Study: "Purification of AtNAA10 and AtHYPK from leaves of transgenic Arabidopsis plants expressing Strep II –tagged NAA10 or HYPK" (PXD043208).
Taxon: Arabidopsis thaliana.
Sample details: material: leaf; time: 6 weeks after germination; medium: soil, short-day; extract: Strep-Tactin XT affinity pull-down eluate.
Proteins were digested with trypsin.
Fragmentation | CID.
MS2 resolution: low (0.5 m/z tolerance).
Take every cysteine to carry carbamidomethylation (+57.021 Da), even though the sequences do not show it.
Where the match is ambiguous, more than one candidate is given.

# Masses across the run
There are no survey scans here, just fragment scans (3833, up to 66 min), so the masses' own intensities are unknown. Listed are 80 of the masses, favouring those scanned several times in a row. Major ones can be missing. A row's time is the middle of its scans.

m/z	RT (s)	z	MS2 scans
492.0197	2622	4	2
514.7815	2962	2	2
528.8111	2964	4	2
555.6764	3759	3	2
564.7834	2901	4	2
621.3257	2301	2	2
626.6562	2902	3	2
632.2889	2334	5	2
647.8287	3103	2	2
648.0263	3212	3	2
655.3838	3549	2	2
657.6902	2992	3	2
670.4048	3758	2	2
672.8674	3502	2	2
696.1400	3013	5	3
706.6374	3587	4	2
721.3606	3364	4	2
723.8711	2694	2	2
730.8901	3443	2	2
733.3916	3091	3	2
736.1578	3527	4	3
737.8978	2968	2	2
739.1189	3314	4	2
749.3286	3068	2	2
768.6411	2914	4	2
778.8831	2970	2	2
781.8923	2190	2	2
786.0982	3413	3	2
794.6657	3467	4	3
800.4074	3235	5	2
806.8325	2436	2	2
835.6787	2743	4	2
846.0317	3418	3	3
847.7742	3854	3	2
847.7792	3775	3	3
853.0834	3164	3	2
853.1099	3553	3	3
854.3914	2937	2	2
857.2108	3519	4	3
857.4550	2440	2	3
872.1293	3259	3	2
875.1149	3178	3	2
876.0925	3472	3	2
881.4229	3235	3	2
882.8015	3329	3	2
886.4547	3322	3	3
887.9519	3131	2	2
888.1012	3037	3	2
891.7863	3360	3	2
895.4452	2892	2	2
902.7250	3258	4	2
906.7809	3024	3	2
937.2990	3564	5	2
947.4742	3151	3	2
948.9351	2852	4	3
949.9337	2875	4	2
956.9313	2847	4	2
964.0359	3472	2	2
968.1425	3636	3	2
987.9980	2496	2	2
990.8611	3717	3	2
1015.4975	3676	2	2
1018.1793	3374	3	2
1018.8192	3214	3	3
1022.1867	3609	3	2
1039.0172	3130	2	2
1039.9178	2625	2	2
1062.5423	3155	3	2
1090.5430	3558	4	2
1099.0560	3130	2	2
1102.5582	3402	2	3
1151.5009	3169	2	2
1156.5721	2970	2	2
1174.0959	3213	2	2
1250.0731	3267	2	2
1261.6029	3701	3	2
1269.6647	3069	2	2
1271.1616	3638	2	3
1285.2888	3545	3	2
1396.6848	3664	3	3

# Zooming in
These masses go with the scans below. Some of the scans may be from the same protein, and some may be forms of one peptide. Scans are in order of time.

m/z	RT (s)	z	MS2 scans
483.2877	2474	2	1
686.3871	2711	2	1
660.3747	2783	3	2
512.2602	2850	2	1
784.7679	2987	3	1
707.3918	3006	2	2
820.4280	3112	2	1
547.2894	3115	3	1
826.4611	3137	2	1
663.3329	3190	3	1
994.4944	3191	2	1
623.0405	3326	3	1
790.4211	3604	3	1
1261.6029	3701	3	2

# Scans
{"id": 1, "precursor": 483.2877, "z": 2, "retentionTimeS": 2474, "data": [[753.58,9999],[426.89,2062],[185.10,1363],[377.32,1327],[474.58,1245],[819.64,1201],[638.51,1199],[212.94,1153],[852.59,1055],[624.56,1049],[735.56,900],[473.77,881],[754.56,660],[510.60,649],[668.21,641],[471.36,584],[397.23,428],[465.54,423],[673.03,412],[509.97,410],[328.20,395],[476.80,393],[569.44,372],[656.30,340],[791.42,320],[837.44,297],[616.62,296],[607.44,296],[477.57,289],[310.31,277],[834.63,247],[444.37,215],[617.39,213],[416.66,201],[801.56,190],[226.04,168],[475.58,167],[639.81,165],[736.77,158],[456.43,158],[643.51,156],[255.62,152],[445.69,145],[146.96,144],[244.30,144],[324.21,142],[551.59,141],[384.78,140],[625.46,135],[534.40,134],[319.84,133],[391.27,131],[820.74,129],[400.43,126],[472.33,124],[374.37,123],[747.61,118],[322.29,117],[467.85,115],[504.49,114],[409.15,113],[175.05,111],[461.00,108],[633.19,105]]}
Suggested sequence: IVDKLSYK
ID confidence: 99%
Fragment annotation:
753.58	y6+
426.89	y7++
185.10	a2+
377.32	y6++
474.58	precursor-H2O++
819.64	b7+
638.51	y5+
212.94	b2+
852.59	y7+
735.56	y6-H2O+
754.56	y6+ 13C
397.23	y3+
328.20	b3+
569.44	b5+
656.30	b6+
834.63	y7-H2O+
820.74	b7+ 13C

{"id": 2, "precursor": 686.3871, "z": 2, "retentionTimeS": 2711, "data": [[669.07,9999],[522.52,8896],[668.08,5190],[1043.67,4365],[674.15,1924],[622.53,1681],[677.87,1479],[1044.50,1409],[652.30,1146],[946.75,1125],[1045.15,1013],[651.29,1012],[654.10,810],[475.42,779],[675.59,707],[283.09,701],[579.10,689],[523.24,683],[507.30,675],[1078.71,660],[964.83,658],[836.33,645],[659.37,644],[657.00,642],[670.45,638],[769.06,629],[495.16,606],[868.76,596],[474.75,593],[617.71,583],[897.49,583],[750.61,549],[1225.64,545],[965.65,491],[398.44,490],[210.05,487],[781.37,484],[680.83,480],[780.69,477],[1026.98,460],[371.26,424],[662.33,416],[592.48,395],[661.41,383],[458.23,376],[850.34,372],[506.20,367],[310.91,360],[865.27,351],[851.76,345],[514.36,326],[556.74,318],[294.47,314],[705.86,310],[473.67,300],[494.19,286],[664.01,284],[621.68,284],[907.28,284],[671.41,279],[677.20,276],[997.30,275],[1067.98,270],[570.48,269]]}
Suggested sequence: GASLPPKEANLFK
ID confidence: 99%
Fragment annotation:
522.52	y9++
1043.67	y9+
622.53	y11++
1044.50	y9+ 13C
946.75	y8+
651.29	b7+
523.24	b6+
1078.71	b11+
398.44	a5+
780.69	b8+
592.48	y5+

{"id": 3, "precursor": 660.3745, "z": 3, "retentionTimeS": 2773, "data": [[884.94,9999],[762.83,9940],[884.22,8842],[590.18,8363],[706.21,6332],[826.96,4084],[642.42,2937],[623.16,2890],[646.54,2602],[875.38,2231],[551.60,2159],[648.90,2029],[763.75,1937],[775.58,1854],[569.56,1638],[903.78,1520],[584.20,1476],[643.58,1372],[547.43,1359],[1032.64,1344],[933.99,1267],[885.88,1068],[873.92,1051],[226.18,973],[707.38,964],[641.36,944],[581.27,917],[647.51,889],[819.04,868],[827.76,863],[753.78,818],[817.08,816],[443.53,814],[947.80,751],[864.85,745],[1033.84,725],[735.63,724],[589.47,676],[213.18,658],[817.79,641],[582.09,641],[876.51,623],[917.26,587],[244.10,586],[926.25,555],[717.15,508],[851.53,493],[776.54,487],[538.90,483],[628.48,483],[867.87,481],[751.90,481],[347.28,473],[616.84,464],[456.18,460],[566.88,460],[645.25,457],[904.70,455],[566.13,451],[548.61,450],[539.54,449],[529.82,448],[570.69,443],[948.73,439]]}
Against scan 1, this peptide measures about 1013.54 Da heavier. Recurring here: scan 1's b2+ and b5+. Shifted by that mass, divided by the ion's charge: that scan's y6++ to 884.22 (y15++ here), y7++ to 933.99 (y16++ here).
Suggested sequence: IVDKLSYKEQEVSLLSK
ID confidence: 99%
Fragment annotation:
762.83	y13++
884.22	y15++
706.21	y12++
826.96	y14++
623.16	y16+++
646.54	y6+
551.60	y14+++ or b5-H2O+
775.58	y7+
569.56	b5+
547.43	y5+
1032.64	y9+
933.99	y16++
873.92	b15++
581.27	y10++
647.51	y6+ 13C
817.08	b14++
947.80	b8+
1033.84	y9+ 13C
213.18	b2+
917.26	b16++
717.15	b12++
776.54	y7+ 13C
538.90	b9++
347.28	y3+
548.61	y5+ 13C
570.69	b5+ 13C
948.73	b8+ 13C

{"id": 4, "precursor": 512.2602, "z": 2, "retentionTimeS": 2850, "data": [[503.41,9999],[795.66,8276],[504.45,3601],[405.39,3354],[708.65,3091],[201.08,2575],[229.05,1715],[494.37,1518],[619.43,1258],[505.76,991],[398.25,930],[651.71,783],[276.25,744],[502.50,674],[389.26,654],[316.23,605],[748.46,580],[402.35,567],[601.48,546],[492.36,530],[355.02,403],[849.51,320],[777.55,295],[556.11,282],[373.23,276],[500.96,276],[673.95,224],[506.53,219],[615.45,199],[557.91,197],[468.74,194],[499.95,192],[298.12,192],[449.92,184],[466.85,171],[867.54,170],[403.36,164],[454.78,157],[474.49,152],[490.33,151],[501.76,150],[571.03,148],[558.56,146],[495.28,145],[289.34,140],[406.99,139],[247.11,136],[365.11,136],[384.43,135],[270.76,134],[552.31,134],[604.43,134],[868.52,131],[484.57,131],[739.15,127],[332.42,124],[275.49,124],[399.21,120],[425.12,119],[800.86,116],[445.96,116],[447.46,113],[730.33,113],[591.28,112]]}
Suggested sequence: DLSGFVETR
ID confidence: 99%
Fragment annotation:
503.41	precursor-H2O++
795.66	y7+
405.39	y3+
708.65	y6+
201.08	a2+
229.05	b2+
619.43	b6+
398.25	y7++
276.25	y2+
502.50	b5-H2O+
316.23	b3+
748.46	b7+
601.48	b6-H2O+
492.36	a5+
355.02	y6++
849.51	b8+
777.55	y7-H2O+
373.23	b4+

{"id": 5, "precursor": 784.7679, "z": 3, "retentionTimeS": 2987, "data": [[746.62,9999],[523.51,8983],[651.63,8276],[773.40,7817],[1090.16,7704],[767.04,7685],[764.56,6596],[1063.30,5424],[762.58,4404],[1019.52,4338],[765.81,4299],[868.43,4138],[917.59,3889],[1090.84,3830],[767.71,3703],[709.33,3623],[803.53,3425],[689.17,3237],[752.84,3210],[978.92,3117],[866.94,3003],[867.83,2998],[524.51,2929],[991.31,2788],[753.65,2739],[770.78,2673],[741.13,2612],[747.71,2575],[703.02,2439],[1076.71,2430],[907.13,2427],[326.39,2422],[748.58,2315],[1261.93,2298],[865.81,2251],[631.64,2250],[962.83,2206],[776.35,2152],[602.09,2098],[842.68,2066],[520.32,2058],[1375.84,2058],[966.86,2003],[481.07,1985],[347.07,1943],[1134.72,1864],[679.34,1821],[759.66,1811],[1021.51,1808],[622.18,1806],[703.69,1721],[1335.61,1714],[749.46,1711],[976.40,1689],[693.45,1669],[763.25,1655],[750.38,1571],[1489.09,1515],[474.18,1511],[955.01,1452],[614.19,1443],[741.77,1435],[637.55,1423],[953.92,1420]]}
Suggested sequence: DLSGFVETRQQLLTLKPNHR
ID confidence: 99%
Fragment annotation:
746.62	y6-H2O+ or y19+++
523.51	y4+
651.63	y5+
764.56	y6+
1019.52	y17++
752.84	y12++
978.92	y8+
524.51	y4+ 13C
326.39	y5++
1261.93	b11+
865.81	y7+
631.64	b11++
842.68	b15-H2O++
520.32	b5+
1021.51	b18++

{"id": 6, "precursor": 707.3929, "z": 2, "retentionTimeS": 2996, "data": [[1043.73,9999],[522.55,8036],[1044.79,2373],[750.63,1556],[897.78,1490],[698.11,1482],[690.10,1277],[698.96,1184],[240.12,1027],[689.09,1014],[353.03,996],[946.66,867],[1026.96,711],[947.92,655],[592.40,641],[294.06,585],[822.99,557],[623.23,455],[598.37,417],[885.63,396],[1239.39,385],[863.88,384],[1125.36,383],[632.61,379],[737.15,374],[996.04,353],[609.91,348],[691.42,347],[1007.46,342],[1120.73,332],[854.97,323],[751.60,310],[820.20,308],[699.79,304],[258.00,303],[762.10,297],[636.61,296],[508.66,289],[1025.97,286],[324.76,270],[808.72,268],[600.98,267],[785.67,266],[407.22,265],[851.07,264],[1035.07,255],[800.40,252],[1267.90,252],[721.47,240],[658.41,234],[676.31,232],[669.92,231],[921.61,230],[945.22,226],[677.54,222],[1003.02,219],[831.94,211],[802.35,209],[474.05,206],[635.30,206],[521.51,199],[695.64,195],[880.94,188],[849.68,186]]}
Relative to scan 2, the neutral mass is about 42.01 Da heavier. Recurring here: that scan's y5+, y8+, y9+ and y9++. Moved by the same mass: that scan's b11+ to 1120.73.
Suggested sequence: [+42.0106]-GASLPPKEANLFK
ID confidence: 99%
Fragment annotation:
1043.73	y9+
522.55	y9++
1044.79	y9+ 13C
240.12	b3-H2O+
946.66	y8+
592.40	y5+
294.06	y2+
1007.46	b10+
1120.73	b11+
407.22	y3+
1267.90	b12+
721.47	y6+
521.51	y4+

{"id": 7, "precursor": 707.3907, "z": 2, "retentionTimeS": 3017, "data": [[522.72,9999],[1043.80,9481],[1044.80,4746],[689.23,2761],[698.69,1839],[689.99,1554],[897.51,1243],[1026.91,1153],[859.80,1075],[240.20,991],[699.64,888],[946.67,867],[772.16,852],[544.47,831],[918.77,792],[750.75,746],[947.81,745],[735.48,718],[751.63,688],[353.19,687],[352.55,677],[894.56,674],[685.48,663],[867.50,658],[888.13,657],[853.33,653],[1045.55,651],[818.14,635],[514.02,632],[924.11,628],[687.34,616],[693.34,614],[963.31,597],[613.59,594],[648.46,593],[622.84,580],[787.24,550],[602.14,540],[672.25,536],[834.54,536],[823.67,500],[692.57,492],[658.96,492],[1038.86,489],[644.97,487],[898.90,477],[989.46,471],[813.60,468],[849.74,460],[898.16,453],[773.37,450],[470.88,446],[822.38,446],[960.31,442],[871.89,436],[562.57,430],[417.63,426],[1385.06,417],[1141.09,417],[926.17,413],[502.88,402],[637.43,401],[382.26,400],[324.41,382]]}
The same precursor as scan 6 and at about the same time. Recurring here: that scan's y8+, y9+ and y9++.
Suggested sequence: [+42.0106]-GASLPPKEANLFK
ID confidence: 95%
Fragment annotation:
522.72	y9++
1043.80	y9+
1044.80	y9+ 13C
698.69	precursor-H2O++
240.20	b3-H2O+
946.67	y8+
353.19	b4-H2O+
693.34	b7+
989.46	b10-H2O+
822.38	b8+

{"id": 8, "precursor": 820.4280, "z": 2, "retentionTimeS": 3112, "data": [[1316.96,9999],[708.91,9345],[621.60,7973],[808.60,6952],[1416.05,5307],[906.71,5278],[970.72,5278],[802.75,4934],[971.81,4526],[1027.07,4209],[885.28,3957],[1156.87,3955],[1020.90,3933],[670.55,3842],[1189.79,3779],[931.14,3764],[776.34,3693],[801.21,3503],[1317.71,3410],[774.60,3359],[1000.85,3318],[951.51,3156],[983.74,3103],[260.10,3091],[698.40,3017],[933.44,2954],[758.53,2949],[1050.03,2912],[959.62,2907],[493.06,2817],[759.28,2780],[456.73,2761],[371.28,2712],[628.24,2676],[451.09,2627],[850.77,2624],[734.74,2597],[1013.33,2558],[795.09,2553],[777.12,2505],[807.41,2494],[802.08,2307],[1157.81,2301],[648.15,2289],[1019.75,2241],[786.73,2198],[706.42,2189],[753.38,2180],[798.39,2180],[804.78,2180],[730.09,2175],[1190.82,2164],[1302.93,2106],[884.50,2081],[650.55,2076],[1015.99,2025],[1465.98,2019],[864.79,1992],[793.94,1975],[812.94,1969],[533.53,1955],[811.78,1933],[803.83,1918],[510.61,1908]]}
Suggested sequence: SHVCWHVLGLLYR
ID confidence: 99%
Fragment annotation:
1316.96	y10+
621.60	y5+
1416.05	y11+
906.71	b7+
970.72	y8+
1156.87	y9+
670.55	b5+
1189.79	b10+
734.74	y6+
807.41	b6+
1157.81	y9+ 13C
1019.75	b8+
1190.82	b10+ 13C
1302.93	b11+
1465.98	b12+
811.78	precursor-H2O++
510.61	b8++

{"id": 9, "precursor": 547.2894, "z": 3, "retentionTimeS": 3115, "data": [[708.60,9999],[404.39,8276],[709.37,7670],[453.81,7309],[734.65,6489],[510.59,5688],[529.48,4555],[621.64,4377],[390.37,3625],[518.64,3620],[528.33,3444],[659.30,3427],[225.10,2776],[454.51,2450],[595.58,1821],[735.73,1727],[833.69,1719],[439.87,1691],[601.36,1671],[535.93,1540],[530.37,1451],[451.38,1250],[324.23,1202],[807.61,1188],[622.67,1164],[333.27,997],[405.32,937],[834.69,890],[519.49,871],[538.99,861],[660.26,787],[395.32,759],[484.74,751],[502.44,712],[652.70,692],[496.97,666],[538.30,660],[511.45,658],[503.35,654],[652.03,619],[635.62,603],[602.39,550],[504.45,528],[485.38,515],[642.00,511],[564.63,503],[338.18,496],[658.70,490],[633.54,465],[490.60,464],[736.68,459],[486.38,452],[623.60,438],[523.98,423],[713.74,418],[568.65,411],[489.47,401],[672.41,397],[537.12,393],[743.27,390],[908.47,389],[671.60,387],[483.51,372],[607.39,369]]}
The same neutral mass as scan 8, in a different charge state and at about the same time. Shared peaks include scan 8's b6+, b8++, y5+ and y6+.
Suggested sequence: SHVCWHVLGLLYR
ID confidence: 99%
Fragment annotation:
708.60	y11++
404.39	b6++
453.81	b7++
734.65	y6+
510.59	b8++
621.64	y5+
518.64	y12+++
659.30	y10++
225.10	b2+
595.58	b10++
735.73	y6+ 13C
833.69	y7+
439.87	y10+++
451.38	y3+
324.23	b3+
807.61	b6+
622.67	y5+ 13C
834.69	y7+ 13C
538.99	b9++
652.03	b11++
564.63	y4+

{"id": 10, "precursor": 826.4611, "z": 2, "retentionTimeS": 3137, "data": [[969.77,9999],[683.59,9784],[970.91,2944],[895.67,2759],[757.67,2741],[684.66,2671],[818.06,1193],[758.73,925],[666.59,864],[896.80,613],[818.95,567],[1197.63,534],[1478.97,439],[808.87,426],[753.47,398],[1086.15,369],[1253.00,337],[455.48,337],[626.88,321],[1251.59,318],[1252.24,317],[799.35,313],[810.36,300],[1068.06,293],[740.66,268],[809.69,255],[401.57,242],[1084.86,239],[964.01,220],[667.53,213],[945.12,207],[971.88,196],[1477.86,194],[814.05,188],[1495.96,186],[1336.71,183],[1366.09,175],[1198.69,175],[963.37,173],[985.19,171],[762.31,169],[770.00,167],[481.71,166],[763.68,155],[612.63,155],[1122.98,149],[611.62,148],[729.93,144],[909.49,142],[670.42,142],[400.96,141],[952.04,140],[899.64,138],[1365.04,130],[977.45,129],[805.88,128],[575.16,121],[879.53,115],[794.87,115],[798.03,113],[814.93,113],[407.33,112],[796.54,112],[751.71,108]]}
Suggested sequence: NALRIDPDNLEILR
ID confidence: 99%
Fragment annotation:
969.77	y8+
683.59	b6+
970.91	y8+ 13C
895.67	b8+
757.67	y6+
684.66	b6+ 13C
758.73	y6+ 13C
666.59	b6-NH3+
896.80	b8+ 13C
455.48	b4+
740.66	y6-NH3+
401.57	y3+
1084.86	y9+
667.53	b6-NH3+ 13C

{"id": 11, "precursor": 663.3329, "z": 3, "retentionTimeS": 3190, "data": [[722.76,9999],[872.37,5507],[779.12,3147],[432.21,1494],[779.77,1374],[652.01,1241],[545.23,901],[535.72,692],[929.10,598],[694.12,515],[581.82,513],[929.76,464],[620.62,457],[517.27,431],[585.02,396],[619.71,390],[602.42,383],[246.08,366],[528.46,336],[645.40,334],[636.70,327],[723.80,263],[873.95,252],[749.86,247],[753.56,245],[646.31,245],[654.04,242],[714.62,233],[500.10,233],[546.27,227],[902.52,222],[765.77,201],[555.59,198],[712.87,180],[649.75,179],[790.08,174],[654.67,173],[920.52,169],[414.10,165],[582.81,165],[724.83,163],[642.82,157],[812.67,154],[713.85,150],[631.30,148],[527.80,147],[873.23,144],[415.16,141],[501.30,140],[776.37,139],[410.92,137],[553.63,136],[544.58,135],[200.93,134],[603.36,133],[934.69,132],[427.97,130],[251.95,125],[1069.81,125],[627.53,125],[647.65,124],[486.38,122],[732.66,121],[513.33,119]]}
Suggested sequence: MNWIGFAVSQHLNANASK
ID confidence: 99%
Fragment annotation:
722.76	y14++
872.37	y16++
779.12	y15++
432.21	b3+
545.23	b4+
929.10	y17++
694.12	y13++
581.82	y16+++
620.62	y12++
517.27	a4+
585.02	y11++
602.42	b5+
246.08	b2+
749.86	b13++
546.27	b4+ 13C
902.52	b8-NH3+
603.36	b5+ 13C

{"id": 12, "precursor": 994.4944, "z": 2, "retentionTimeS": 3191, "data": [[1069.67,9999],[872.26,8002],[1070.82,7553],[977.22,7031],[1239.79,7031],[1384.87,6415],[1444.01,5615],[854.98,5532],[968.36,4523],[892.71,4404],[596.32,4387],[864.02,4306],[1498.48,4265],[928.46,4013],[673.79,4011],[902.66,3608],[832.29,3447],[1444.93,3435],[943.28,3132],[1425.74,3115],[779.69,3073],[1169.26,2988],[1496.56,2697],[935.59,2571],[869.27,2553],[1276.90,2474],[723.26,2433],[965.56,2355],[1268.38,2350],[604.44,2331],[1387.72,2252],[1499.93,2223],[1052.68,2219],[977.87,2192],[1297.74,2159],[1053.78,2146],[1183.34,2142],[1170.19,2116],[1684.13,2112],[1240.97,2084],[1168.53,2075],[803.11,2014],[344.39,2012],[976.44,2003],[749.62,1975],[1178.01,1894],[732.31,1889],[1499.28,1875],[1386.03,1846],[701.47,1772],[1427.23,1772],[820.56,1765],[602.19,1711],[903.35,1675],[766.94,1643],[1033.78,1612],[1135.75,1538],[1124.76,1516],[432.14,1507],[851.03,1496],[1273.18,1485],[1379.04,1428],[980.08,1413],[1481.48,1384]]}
Same neutral mass as scan 11, in a different charge state and at about the same time. Shared peaks include that scan's b3+, b5+ and y16++.
Suggested sequence: MNWIGFAVSQHLNANASK
ID confidence: 99%
Fragment annotation:
1069.67	y10+
872.26	y16++
1070.82	y10+ 13C
1239.79	y12+
1384.87	b12+
1444.01	y14+
902.66	b8-NH3+
1444.93	y14+ 13C
965.56	y9-NH3+
604.44	y6+
1052.68	y10-NH3+
1684.13	b15+
1240.97	y12+ 13C
1168.53	y11+
749.62	b6+
732.31	b6-NH3+
1386.03	b12+ 13C
820.56	b7+
602.19	b5+
432.14	b3+

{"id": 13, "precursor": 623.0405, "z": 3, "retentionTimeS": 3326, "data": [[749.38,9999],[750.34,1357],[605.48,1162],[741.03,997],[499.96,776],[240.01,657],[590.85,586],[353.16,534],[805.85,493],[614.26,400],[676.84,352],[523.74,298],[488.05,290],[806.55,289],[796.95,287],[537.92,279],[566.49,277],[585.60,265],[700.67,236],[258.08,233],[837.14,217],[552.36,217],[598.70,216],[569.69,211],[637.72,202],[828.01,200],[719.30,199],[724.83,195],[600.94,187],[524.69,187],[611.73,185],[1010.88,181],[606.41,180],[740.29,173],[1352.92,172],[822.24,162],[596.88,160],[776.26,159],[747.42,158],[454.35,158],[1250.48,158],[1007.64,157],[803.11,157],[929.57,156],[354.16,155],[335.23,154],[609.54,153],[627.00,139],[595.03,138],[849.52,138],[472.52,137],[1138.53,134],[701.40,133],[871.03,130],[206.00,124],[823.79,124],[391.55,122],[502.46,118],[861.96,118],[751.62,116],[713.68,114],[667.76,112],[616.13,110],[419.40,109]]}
Suggested sequence: [+42.0106]-GASLPPKEANLFKLIVK
ID confidence: 99%
Fragment annotation:
749.38	y13++
499.96	y13+++
240.01	b3-H2O+
353.16	b4-H2O+
805.85	y14++
523.74	y9++
488.05	y8++
566.49	y15+++
700.67	y12++
258.08	b3+
354.16	b4-H2O+ 13C

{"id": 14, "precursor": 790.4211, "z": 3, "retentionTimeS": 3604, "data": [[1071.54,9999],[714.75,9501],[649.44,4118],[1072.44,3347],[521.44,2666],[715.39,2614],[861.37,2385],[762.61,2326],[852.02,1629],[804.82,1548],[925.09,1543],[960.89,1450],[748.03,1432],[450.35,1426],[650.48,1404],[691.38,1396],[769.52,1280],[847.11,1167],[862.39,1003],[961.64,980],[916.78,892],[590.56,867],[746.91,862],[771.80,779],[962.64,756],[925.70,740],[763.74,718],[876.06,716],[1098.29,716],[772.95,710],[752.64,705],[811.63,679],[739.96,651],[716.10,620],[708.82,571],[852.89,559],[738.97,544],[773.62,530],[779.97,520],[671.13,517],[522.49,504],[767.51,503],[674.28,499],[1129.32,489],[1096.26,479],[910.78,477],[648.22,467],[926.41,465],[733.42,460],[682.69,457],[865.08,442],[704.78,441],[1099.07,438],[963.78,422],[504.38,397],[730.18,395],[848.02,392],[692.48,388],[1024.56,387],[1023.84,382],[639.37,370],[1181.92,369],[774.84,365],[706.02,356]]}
Suggested sequence: IDPDNLEILRDLSLLQAQM[+15.9949]R
ID confidence: 99%
Fragment annotation:
1071.54	y18++
714.75	y18+++
649.44	y5+
521.44	y4+
861.37	b15++
762.61	y6+
804.82	b14++
925.09	b16++
960.89	b17++
748.03	b13++
450.35	y3+
650.48	y5+ 13C
769.52	a7+
590.56	b10++
763.74	y6+ 13C
1098.29	b19++
522.49	y4+ 13C
504.38	y4-NH3+

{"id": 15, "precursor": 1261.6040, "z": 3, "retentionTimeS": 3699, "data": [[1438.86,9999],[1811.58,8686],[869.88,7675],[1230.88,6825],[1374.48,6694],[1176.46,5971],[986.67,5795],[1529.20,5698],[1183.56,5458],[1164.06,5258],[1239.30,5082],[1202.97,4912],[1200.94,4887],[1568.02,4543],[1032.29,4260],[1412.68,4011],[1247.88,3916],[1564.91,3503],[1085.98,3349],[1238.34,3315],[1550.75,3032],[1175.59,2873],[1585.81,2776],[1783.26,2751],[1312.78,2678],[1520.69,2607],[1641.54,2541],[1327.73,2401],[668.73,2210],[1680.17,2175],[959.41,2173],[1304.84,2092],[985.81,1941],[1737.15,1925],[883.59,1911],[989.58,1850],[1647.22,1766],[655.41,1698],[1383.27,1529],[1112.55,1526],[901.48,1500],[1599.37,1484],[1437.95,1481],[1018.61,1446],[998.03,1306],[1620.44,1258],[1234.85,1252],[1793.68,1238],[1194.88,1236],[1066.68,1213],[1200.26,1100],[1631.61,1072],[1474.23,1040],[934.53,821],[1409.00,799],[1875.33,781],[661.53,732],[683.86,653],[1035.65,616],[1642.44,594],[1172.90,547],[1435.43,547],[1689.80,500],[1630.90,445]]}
Suggested sequence: AVEILEAYEGTLEDDYPPENELIEHTEM[+15.9949]ILYK
ID confidence: 90%
Fragment annotation:
1811.58	b16+
869.88	y21+++
1176.46	b11+
986.67	y16++
1529.20	y25++
1247.88	y20++
1564.91	y26++
1238.34	y31+++
1550.75	b27++
1737.15	b30++
655.41	b6+
1383.27	y23++
1018.61	b9+
1620.44	y27-H2O++
1435.43	b25++

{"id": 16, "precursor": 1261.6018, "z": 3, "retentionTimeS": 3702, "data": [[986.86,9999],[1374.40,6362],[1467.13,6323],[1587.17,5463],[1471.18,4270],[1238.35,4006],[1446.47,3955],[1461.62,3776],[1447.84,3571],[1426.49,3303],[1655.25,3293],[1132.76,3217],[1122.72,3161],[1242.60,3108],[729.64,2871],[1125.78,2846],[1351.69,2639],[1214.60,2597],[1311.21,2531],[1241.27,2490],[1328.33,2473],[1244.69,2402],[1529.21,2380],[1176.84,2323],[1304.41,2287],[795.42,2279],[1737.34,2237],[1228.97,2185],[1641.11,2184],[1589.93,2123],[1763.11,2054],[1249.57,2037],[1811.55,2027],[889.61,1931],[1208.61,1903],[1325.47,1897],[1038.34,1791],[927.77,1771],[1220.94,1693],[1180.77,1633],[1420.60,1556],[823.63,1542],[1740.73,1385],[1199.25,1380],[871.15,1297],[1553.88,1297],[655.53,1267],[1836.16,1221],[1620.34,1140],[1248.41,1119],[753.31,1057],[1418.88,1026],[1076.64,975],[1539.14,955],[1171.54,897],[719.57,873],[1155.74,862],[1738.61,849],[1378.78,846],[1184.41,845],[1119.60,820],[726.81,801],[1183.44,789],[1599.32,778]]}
Same precursor as scan 15 and at about the same time. Shared peaks include that scan's b6+, b30++, y16++, y25++ and y31+++.
Suggested sequence: AVEILEAYEGTLEDDYPPENELIEHTEM[+15.9949]ILYK
ID confidence: 90%
Fragment annotation:
986.86	y16++
1238.35	y31+++
1447.84	y24++
1125.78	y18++
1529.21	y25++
1304.41	y21++
795.42	y6-NH3+
1737.34	b30++
889.61	b8+ or y14++
1180.77	b21-H2O++
655.53	b6+
1620.34	y27-H2O++
1418.88	b13+
1183.44	y19++

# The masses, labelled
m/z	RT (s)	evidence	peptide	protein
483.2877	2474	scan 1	IVDKLSYK	NAA15
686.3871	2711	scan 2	GASLPPKEANLFK	NAA15
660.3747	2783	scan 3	IVDKLSYKEQEVSLLSK	NAA15
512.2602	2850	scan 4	DLSGFVETR	NAA15
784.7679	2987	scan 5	DLSGFVETRQQLLTLKPNHR	NAA15
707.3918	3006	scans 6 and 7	[+42.0106]-GASLPPKEANLFK	NAA15
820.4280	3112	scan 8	SHVCWHVLGLLYR	NAA15
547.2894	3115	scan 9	SHVCWHVLGLLYR	NAA15
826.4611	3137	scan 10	NALRIDPDNLEILR	NAA15
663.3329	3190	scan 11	MNWIGFAVSQHLNANASK	NAA15
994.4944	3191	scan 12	MNWIGFAVSQHLNANASK	NAA15
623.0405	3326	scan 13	[+42.0106]-GASLPPKEANLFKLIVK	NAA15
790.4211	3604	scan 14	IDPDNLEILRDLSLLQAQM[+15.9949]R	NAA15
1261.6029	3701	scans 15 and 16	AVEILEAYEGTLEDDYPPENELIEHTEM[+15.9949]ILYK	NAA15

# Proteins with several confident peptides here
- Scans 1, 2, 3, 4, 5, 6, 7, 8, 9, 10, 11, 12, 13, 14, 15 and 16: 11 peptides of N-terminal acetyltransferase A complex auxiliary subunit NAA15 (NAA15, Q8VZM1). These scans cover residues 2-18, 76-88, 102-195 and 219-235 of its 897 residues.